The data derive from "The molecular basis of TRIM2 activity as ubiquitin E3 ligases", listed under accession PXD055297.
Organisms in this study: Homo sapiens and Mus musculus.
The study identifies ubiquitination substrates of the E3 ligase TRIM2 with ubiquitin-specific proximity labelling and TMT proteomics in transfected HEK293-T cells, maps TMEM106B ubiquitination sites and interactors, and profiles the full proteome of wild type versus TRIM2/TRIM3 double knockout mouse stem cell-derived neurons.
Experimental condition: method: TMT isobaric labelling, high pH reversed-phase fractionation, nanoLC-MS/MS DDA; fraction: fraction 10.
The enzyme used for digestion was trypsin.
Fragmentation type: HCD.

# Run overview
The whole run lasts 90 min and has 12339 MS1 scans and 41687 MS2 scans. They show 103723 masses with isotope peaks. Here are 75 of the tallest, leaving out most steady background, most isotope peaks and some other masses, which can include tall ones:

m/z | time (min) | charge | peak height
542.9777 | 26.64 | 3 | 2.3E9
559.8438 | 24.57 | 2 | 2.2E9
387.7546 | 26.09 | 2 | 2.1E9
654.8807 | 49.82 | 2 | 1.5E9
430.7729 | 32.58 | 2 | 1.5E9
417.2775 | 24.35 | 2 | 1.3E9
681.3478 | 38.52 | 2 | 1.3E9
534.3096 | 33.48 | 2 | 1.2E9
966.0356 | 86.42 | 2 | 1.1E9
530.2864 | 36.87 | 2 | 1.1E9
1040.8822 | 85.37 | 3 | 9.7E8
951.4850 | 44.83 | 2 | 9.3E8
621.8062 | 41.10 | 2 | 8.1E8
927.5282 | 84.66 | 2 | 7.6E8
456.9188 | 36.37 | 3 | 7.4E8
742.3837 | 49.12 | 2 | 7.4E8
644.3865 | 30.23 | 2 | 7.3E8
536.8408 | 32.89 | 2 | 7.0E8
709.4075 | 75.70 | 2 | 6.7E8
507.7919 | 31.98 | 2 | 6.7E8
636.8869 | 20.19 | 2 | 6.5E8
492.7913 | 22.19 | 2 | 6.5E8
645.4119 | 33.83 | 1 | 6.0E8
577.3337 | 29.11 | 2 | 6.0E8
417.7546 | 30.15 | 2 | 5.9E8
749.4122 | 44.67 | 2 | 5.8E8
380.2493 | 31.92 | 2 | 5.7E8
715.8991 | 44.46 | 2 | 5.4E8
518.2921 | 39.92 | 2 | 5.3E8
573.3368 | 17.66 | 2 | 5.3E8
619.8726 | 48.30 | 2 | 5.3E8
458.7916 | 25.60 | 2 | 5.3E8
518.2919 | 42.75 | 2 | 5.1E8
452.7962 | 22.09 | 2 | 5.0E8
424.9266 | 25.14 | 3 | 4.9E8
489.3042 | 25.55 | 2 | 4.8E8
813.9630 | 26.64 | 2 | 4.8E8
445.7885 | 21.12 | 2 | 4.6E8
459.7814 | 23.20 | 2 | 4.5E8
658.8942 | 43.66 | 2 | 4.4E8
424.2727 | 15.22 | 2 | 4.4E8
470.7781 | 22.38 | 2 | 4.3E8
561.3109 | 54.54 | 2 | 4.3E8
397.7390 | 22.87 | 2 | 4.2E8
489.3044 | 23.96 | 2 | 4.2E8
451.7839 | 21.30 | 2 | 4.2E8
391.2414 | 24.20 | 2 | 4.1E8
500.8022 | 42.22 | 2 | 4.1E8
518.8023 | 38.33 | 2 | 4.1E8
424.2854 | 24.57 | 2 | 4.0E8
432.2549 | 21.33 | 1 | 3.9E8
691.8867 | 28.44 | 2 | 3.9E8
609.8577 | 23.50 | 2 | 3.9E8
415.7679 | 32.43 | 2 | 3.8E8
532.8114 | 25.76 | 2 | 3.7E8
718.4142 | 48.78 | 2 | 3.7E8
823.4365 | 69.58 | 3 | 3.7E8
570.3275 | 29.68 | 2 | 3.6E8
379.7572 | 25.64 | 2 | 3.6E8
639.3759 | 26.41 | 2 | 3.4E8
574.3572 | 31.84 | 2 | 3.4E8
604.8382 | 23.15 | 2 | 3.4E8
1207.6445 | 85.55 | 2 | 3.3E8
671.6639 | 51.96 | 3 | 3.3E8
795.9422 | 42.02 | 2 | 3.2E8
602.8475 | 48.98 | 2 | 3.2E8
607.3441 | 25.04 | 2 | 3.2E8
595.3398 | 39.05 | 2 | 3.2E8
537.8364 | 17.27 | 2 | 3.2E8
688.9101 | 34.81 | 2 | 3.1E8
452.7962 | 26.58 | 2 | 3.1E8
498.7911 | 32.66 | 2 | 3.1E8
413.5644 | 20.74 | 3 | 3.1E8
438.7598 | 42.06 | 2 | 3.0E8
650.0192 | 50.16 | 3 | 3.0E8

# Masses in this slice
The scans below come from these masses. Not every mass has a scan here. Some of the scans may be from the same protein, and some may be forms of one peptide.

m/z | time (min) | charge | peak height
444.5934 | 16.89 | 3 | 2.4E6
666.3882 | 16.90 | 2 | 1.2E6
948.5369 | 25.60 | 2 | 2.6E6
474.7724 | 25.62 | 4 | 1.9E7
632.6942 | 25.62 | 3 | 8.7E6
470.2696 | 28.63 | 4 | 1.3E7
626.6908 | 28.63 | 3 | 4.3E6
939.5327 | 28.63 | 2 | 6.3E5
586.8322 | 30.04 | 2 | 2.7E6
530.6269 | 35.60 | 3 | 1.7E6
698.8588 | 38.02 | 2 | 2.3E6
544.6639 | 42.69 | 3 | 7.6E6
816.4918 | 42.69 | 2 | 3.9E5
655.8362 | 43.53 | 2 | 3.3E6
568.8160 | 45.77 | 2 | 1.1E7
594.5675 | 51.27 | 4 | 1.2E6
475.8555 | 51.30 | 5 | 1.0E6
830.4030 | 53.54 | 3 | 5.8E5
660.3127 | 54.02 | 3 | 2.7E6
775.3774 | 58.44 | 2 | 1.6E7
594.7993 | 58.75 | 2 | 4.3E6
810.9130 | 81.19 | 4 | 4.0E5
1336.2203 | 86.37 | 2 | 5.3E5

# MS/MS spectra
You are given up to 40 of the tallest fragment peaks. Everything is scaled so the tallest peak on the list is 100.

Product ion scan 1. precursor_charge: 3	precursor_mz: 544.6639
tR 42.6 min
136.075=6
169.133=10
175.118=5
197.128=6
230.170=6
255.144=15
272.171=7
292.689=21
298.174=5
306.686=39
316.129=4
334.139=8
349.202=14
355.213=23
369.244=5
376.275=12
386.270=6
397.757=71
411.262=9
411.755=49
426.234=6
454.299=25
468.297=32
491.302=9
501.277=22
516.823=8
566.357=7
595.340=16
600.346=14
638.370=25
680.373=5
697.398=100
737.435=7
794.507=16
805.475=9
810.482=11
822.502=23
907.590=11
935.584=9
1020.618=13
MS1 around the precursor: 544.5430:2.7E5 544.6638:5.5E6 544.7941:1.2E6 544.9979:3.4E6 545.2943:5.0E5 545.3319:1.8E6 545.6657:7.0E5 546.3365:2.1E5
Peak identities: {"175.12": "y1", "272.17": "y2", "501.28": "y4", "600.35": "y5", "697.40": "y6", "349.20": "y6 2+", "810.48": "y7", "1020.62": "y9", "386.27": "b1", "306.69": "b3 2+", "355.21": "b4 2+", "822.50": "b5", "411.76": "b5 2+", "935.58": "b6", "468.30": "b6 2+", "516.82": "b7 2+", "566.36": "b8 2+", "255.14": "y2-NH3", "680.37": "y6-NH3", "595.34": "b3-NH3", "298.17": "b3-NH3 2+", "805.48": "b5-NH3", "794.51": "a5", "907.59": "a6", "169.13": "int. PV-CO", "197.13": "int. PV", "411.26": "int. IPVT", "426.23": "int. PVTQ", "230.17": "tag ion"}
Rank 1: (tmt)-RPEPIIPVTQPR (very strong, 99%)

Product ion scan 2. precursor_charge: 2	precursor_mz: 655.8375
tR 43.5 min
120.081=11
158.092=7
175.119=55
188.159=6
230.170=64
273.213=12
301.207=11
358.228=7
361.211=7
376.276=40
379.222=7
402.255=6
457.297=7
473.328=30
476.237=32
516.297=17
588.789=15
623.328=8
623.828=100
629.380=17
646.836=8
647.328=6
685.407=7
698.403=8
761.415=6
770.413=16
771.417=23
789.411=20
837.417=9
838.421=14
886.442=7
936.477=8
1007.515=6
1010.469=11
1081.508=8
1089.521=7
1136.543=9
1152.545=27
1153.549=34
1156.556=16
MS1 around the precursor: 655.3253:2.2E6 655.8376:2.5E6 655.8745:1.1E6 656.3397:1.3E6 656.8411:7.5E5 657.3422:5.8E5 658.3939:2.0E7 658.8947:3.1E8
Peak identities: {"175.12": "y1", "1010.47": "y8", "301.21": "b1", "402.26": "b2", "516.30": "b3", "629.38": "b4", "789.41": "b5", "936.48": "b6", "1007.52": "b7", "158.09": "y1-NH3", "273.21": "a1", "761.42": "a5", "646.84": "precursor-H2O 2+", "647.33": "precursor-NH3 2+", "120.08": "F immonium", "230.17": "tag ion"}
Rank 1: (tmt)-ATNLC(cam)FAER (very strong, 99%)

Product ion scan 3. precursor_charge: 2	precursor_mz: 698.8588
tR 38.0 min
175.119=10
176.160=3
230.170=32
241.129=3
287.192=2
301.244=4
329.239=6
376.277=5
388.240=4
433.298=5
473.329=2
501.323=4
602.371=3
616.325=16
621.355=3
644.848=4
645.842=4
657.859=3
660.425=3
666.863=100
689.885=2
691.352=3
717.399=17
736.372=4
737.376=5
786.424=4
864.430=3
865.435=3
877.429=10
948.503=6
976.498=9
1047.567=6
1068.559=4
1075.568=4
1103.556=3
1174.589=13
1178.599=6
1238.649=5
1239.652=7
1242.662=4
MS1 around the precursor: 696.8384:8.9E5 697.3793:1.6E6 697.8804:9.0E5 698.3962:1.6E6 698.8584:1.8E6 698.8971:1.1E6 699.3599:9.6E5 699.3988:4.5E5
Peak identities: {"175.12": "y1", "287.19": "b1", "388.24": "b2", "501.32": "b3", "602.37": "b4", "717.40": "b5", "877.43": "b6", "976.50": "b7", "1075.57": "b8", "616.33": "y5-CH4SO", "473.33": "a3", "948.50": "a7", "1047.57": "a8", "666.86": "precursor-CH4SO 2+", "230.17": "tag ion"}
Rank 1: (tmt)-GTLTDC(cam)VVM(ox)R (very strong, 99%)

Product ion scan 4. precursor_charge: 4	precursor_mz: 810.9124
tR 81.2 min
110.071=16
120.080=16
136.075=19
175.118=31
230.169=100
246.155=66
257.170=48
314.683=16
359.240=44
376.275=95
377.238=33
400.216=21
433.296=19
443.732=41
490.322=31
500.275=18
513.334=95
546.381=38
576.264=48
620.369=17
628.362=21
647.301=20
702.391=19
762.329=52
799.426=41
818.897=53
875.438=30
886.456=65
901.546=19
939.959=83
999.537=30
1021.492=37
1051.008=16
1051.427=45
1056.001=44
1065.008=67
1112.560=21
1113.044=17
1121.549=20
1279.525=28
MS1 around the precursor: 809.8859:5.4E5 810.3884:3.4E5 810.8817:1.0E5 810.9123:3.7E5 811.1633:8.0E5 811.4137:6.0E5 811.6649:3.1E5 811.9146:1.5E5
Peak identities: {"376.28": "y1", "513.33": "y2", "257.17": "y2 2+", "628.36": "y3", "314.68": "y3 2+", "799.43": "y5", "400.22": "y5 2+", "886.46": "y6", "443.73": "y6 2+", "999.54": "y7", "500.28": "y7 2+", "576.26": "b3", "647.30": "b4", "762.33": "b5", "1051.43": "b8", "1279.53": "b10", "818.90": "b11 2+", "875.44": "b12 2+", "939.96": "b13 2+", "1021.49": "b14 2+", "1065.01": "b15 2+", "1121.55": "b16 2+", "1056.00": "b15-H2O 2+", "1113.04": "b16-NH3 2+", "110.07": "H immonium", "136.08": "Y immonium", "230.17": "tag ion"}
Rank 1: (tmt)-AC(cam)DADSSDLDK(tmt)LEYSILSGNDHK(tmt) (very strong, 99%)

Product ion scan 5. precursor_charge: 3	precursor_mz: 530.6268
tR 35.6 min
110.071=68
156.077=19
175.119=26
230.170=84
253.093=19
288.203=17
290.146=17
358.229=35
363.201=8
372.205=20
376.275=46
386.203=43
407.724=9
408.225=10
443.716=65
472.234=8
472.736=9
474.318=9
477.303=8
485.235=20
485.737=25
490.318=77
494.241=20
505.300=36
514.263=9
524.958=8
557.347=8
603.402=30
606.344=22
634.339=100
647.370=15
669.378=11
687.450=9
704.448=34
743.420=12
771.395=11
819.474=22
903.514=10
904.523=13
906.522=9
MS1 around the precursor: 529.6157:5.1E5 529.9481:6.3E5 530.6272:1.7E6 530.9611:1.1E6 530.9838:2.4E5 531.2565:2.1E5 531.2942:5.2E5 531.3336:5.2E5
Peak identities: {"376.28": "y1", "490.32": "y2", "603.40": "y3", "704.45": "y4", "819.47": "y5", "358.23": "b1", "505.30": "b2", "634.34": "b3", "771.40": "b4", "386.20": "b4 2+", "443.72": "b5 2+", "494.24": "b6 2+", "485.24": "b6-H2O 2+", "477.30": "a2", "606.34": "a3", "524.96": "precursor-NH3 3+", "253.09": "int. HD", "110.07": "H immonium", "230.17": "tag ion"}
Rank 1: (tmt)-QFEHDTLNK(tmt) (very strong, 99%)

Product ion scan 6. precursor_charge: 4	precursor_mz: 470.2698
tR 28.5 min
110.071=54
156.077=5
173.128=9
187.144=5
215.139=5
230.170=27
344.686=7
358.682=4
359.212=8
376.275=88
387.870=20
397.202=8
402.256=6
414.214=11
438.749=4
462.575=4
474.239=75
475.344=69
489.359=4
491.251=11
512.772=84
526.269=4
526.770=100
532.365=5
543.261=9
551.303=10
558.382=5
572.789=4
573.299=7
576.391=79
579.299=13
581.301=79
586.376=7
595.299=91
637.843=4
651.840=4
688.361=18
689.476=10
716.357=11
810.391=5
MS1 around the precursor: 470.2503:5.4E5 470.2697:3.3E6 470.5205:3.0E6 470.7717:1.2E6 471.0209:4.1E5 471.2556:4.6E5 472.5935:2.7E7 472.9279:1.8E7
Peak identities: {"376.28": "y1", "475.34": "y2", "576.39": "y3", "689.48": "y4", "359.21": "b1", "474.24": "b2", "543.26": "b3", "414.21": "b5 2+", "491.25": "b7 2+", "526.77": "b8 2+", "595.30": "b9 2+", "397.20": "b9 3+", "651.84": "b10 2+", "558.38": "y3-H2O", "810.39": "b5-NH3", "187.14": "int. LT-CO", "215.14": "int. LT", "110.07": "H immonium", "230.17": "tag ion"}
Rank 1: (tmt)-EDS(-h2o)QRPGAHLTVK(tmt) (strong, 85%); alternatively other (very weak, 15%)

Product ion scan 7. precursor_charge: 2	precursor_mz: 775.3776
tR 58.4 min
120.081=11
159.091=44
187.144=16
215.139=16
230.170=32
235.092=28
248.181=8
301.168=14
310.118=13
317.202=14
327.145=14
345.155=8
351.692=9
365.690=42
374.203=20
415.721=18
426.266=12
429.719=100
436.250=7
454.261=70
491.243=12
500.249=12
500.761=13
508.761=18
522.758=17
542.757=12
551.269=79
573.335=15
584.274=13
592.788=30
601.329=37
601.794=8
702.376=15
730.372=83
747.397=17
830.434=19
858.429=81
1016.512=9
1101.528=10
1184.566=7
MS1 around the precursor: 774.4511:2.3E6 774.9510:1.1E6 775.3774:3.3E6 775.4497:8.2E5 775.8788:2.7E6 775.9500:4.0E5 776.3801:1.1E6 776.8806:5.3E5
Peak identities: {"235.09": "y2", "317.20": "b1", "454.26": "b2", "601.33": "b3", "730.37": "b4", "858.43": "b5", "429.72": "b5 2+", "522.76": "b6 2+", "1101.53": "b7", "551.27": "b7 2+", "601.79": "b8 2+", "436.25": "b2-H2O", "542.76": "b7-NH3 2+", "1184.57": "b8-H2O", "592.79": "b8-H2O 2+", "426.27": "a2", "573.34": "a3", "702.38": "a4", "830.43": "a5", "187.14": "int. TL-CO", "215.14": "int. TL", "327.15": "int. WGT-H2O", "345.16": "int. WGT", "120.08": "F immonium", "159.09": "W immonium", "230.17": "tag ion"}
Rank 1: (tmt)-SHFEQWGTLTD (very strong, 99%)

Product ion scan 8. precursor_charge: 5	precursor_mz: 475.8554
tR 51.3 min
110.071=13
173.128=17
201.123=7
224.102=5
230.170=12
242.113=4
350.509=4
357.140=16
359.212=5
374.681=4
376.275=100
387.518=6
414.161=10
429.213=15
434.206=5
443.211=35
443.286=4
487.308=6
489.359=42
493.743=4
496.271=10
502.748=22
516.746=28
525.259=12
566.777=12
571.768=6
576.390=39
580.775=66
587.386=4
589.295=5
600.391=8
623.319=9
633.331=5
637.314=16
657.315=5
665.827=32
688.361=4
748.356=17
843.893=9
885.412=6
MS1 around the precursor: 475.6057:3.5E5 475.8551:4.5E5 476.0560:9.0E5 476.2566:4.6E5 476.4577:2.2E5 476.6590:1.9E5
Peak identities: {"376.28": "y1", "489.36": "y2", "576.39": "y3", "359.21": "b1", "496.27": "b2", "633.33": "b3", "748.36": "b4", "374.68": "b4 2+", "885.41": "b5", "443.21": "b5 2+", "516.75": "b6 2+", "580.78": "b7 2+", "387.52": "b7 3+", "637.31": "b8 2+", "665.83": "b9 2+", "843.89": "b13 2+", "434.21": "b5-H2O 2+", "571.77": "b7-H2O 2+", "657.32": "b9-NH3 2+", "173.13": "int. IS-CO", "201.12": "int. IS", "224.10": "int. GPS-H2O", "242.11": "int. GPS", "357.14": "int. PSGD", "110.07": "H immonium", "230.17": "tag ion"}
Rank 1: (tmt)-EHHDHFQIGPSGDISLK(tmt) (very strong, 99%)
Probable co-eluting peptide: (tmt)-SGLIHVGDELR, charge 3, m/z 475.61; its peaks: b3 487.31, y5 589.30, b4 600.39, y6 688.36

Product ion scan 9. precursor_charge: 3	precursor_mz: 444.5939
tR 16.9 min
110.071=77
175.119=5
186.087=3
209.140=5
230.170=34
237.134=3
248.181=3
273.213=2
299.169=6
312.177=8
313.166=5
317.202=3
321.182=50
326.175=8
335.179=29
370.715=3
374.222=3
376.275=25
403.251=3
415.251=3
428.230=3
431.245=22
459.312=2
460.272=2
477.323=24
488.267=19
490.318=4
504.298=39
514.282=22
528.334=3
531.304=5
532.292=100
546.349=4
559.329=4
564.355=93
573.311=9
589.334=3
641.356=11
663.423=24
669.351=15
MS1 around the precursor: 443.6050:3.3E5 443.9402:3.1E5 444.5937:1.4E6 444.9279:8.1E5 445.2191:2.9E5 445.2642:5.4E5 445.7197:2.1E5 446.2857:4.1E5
Peak identities: {"376.28": "y1", "477.32": "y2", "564.36": "y3", "663.42": "y4", "317.20": "b1", "374.22": "b2", "431.25": "b3", "532.29": "b4", "669.35": "b5", "335.18": "b5 2+", "428.23": "b7 2+", "459.31": "y2-H2O", "546.35": "y3-H2O", "514.28": "b4-H2O", "326.18": "b5-H2O 2+", "403.25": "a3", "504.30": "a4", "641.36": "a5", "209.14": "int. HV-CO", "237.13": "int. HV", "110.07": "H immonium", "230.17": "tag ion"}
Rank 1: (tmt)-SGGTHVSTK(tmt) (very strong, 99%)

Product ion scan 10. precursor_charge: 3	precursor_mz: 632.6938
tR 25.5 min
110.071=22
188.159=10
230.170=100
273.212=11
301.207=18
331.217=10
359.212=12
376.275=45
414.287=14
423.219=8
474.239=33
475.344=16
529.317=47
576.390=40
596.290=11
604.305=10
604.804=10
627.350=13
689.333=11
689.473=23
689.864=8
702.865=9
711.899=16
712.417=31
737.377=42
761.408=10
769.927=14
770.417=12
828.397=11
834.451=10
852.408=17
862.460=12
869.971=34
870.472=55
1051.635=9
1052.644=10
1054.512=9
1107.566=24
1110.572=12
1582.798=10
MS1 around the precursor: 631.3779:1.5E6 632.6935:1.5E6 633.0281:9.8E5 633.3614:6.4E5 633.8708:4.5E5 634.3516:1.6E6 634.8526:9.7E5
Compared with scan 6, this peptide measures about 18.01 Da heavier. Shared peaks include scan 6's b1, b2, y1, y2, y3 and y4. Shifted by that mass, divided by the ion's charge: scan 6's b5 2+ to 423.22, b9 2+ to 604.31.
Peak identities: {"376.28": "y1", "475.34": "y2", "576.39": "y3", "689.47": "y4", "1051.64": "y8", "359.21": "b1", "474.24": "b2", "689.33": "b4", "423.22": "b5 2+", "604.31": "b9 2+", "828.40": "b5-NH3", "331.22": "a1", "110.07": "H immonium", "230.17": "tag ion", "604.80": "b9 2+ iso1", "1052.64": "y8 iso1"}
Rank 1: (tmt)-EDSQRPGAHLTVK(tmt) (very strong, 99%)

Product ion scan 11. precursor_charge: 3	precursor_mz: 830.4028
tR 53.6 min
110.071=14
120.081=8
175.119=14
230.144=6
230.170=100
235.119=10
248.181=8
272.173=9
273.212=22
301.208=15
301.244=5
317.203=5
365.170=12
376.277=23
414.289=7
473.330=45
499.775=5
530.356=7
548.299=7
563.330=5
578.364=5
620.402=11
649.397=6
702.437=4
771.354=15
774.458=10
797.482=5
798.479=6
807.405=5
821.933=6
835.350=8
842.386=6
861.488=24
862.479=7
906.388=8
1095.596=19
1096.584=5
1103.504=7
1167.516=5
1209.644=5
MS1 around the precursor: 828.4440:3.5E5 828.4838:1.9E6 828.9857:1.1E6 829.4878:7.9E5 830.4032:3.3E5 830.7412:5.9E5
Peak identities: {"175.12": "y1", "774.46": "y7", "861.49": "y8", "499.78": "y9 2+", "1095.60": "y10", "548.30": "y10 2+", "1209.64": "y11", "835.35": "b6", "906.39": "b7", "1167.52": "b9", "771.35": "b6-CH4SO", "842.39": "b7-CH4SO", "1103.50": "b9-CH4SO", "317.20": "a1", "110.07": "H immonium", "120.08": "F immonium", "230.17": "tag ion"}
Rank 1: (tmt)-DGNM(ox)GDAFNINPHSGSIITQR (strong, 90%)

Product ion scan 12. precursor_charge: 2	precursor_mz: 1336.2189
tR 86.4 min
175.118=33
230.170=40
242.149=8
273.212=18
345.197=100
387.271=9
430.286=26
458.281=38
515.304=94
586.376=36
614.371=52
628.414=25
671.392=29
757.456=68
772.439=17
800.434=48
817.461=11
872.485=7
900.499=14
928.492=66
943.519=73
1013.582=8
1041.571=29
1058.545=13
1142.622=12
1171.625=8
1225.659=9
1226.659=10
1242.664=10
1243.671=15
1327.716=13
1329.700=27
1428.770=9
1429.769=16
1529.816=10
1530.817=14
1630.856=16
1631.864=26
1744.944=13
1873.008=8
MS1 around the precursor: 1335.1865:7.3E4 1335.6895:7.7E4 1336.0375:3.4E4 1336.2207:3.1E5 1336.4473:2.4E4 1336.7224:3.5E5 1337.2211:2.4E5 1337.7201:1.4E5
Peak identities: {"175.12": "y1", "387.27": "y3", "628.41": "y5", "757.46": "y6", "872.49": "y7", "943.52": "y8", "1058.55": "y9", "1171.63": "y10", "1242.66": "y11", "1329.70": "y12", "1428.77": "y13", "1529.82": "y14", "1630.86": "y15", "345.20": "b1", "458.28": "b2", "515.30": "b3", "614.37": "b4", "671.39": "b5", "800.43": "b6", "928.49": "b7", "1041.57": "b8", "1142.62": "b9", "1243.67": "b10", "1429.77": "b12", "1225.66": "b10-H2O", "430.29": "a2", "586.38": "a4", "772.44": "a6", "900.50": "a7", "1013.58": "a8", "1327.72": "precursor-NH3 2+", "242.15": "int. QI", "230.17": "tag ion", "1226.66": "b10-H2O iso1", "1530.82": "y14 iso1", "1631.86": "y15 iso1"}
Rank 1: (tmt)-DLGVGEQITTVSAIDADELQLVR (very strong, 99%)

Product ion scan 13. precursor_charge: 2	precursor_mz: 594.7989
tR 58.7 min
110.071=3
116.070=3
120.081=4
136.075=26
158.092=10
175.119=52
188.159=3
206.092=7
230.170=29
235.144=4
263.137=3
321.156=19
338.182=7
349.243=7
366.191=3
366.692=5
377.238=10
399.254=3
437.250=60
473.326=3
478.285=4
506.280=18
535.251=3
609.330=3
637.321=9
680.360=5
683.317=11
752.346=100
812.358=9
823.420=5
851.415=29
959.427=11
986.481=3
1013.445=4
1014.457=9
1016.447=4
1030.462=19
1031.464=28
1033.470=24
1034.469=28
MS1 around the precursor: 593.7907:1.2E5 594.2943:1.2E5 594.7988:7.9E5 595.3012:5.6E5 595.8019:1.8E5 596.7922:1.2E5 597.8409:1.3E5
Peak identities: {"175.12": "y1", "338.18": "y2", "437.25": "y3", "683.32": "y5", "812.36": "y6", "377.24": "b1", "506.28": "b2", "637.32": "b3", "752.35": "b4", "851.42": "b5", "158.09": "y1-NH3", "321.16": "y2-NH3", "535.25": "y4-NH3", "349.24": "a1", "478.29": "a2", "609.33": "a3", "823.42": "a5", "235.14": "int. VY-CO", "263.14": "int. VY", "120.08": "F immonium", "136.08": "Y immonium", "230.17": "tag ion"}
Rank 1: (tmt)-FEMDVYR (very strong, 99%)

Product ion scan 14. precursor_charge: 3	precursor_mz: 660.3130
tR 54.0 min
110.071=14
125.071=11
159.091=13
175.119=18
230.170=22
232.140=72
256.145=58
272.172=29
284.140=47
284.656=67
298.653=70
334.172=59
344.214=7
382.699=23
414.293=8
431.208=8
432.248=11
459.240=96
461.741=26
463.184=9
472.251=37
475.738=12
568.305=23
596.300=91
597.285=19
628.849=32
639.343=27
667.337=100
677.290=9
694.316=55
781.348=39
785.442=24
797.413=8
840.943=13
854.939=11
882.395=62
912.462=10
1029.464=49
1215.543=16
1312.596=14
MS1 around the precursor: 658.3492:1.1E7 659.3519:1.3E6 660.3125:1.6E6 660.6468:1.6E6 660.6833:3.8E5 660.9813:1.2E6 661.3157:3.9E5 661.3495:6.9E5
Peak identities: {"175.12": "y1", "232.14": "y2", "694.32": "y6", "781.35": "y7", "882.40": "y8", "1029.46": "y9", "1215.54": "y10", "1312.60": "y11", "344.21": "b1", "459.24": "b2", "596.30": "b3", "298.65": "b3 2+", "667.34": "b4", "334.17": "b4 2+", "382.70": "b5 2+", "475.74": "b6 2+", "677.29": "y6-NH3", "568.31": "a3", "639.34": "a4", "256.15": "int. PW-CO", "284.14": "int. PW", "431.21": "int. PWF", "463.18": "int. PSYD", "110.07": "H immonium", "159.09": "W immonium", "230.17": "tag ion"}
Rank 1: (tmt)-NDHAPWFTSPSYDGR (very strong, 99%)

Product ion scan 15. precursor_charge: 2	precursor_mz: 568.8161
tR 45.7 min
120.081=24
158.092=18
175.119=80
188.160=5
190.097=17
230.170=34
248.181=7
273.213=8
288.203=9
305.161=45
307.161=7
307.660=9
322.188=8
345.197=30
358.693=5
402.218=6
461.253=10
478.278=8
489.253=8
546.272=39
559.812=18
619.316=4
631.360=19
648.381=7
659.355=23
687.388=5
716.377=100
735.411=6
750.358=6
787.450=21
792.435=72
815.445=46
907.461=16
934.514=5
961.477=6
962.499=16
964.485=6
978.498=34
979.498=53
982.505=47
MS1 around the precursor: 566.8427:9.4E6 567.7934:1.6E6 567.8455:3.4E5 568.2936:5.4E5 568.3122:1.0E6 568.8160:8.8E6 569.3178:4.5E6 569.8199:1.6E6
Peak identities: {"175.12": "y1", "322.19": "y2", "478.28": "y4", "648.38": "y6", "735.41": "y7", "792.44": "y8", "345.20": "b1", "402.22": "b2", "489.25": "b3", "546.27": "b4", "659.36": "b5", "716.38": "b6", "815.45": "b7", "158.09": "y1-NH3", "305.16": "y2-NH3", "631.36": "y6-NH3", "461.25": "a3", "787.45": "a7", "559.81": "precursor-H2O 2+", "120.08": "F immonium", "230.17": "tag ion"}
Rank 1: (tmt)-DGSGIGVFR (very strong, 99%)

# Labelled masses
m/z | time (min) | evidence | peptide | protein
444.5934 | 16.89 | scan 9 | (tmt)-SGGTHVSTK(tmt) | Fat1
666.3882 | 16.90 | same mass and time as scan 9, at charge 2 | (tmt)-SGGTHVSTK(tmt) | Fat1
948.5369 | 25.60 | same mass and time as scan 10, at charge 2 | (tmt)-EDSQRPGAHLTVK(tmt) | Hnrnpa1 (or a close relative)
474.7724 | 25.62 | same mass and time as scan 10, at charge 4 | (tmt)-EDSQRPGAHLTVK(tmt) | Hnrnpa1 (or a close relative)
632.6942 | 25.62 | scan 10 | (tmt)-EDSQRPGAHLTVK(tmt) | Hnrnpa1 (or a close relative)
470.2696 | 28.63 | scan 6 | (tmt)-EDS(-h2o)QRPGAHLTVK(tmt) | Hnrnpa1 (or a close relative)
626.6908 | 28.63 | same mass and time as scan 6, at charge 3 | (tmt)-EDS(-h2o)QRPGAHLTVK(tmt) | Hnrnpa1 (or a close relative)
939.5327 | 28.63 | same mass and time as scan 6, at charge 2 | (tmt)-EDS(-h2o)QRPGAHLTVK(tmt) | Hnrnpa1 (or a close relative)
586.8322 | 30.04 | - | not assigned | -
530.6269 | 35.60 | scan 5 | (tmt)-QFEHDTLNK(tmt) | Fat1
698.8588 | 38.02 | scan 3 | (tmt)-GTLTDC(cam)VVM(ox)R | Hnrnpa1 (or a close relative)
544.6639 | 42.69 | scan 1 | (tmt)-RPEPIIPVTQPR | Sympk
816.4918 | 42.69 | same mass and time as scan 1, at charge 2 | (tmt)-RPEPIIPVTQPR | Sympk
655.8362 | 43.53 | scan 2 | (tmt)-ATNLC(cam)FAER | Sympk
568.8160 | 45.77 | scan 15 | (tmt)-DGSGIGVFR | Fat1
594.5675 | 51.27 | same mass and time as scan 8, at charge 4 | (tmt)-EHHDHFQIGPSGDISLK(tmt) | Fat1
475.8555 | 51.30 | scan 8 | (tmt)-EHHDHFQIGPSGDISLK(tmt) | Fat1
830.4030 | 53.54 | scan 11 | (tmt)-DGNM(ox)GDAFNINPHSGSIITQR | Fat1
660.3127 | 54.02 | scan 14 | (tmt)-NDHAPWFTSPSYDGR | Fat1
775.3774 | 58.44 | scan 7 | (tmt)-SHFEQWGTLTD | Hnrnpa1 (or a close relative)
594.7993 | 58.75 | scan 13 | (tmt)-FEMDVYR | Fat1
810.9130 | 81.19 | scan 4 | (tmt)-AC(cam)DADSSDLDK(tmt)LEYSILSGNDHK(tmt) | Fat1
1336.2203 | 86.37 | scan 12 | (tmt)-DLGVGEQITTVSAIDADELQLVR | Fat1

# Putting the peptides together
- Scans 1 and 2: 2 peptides of Symplekin (Sympk, Q80X82). These scans cover residues 522-533 and 965-973 of its 1288 residues.
- Scans 3, 6, 7 and 10: 3 peptides of Heterogeneous nuclear ribonucleoprotein A1 (Hnrnpa1, P49312). These scans cover residues 32-47 and 93-105 of its 320 residues. Each could also come from a close relative.
- Scans 4, 5, 8, 9, 11, 12, 13, 14 and 15: 9 peptides of FAT atypical cadherin 1 (Fat1, A0A1L1SQU7). These scans cover residues 368-374, 582-604, 1076-1084, 1581-1595, 1728-1748, 2147-2163, 2165-2173, 2439-2461 and 3726-3734 of its 4645 residues.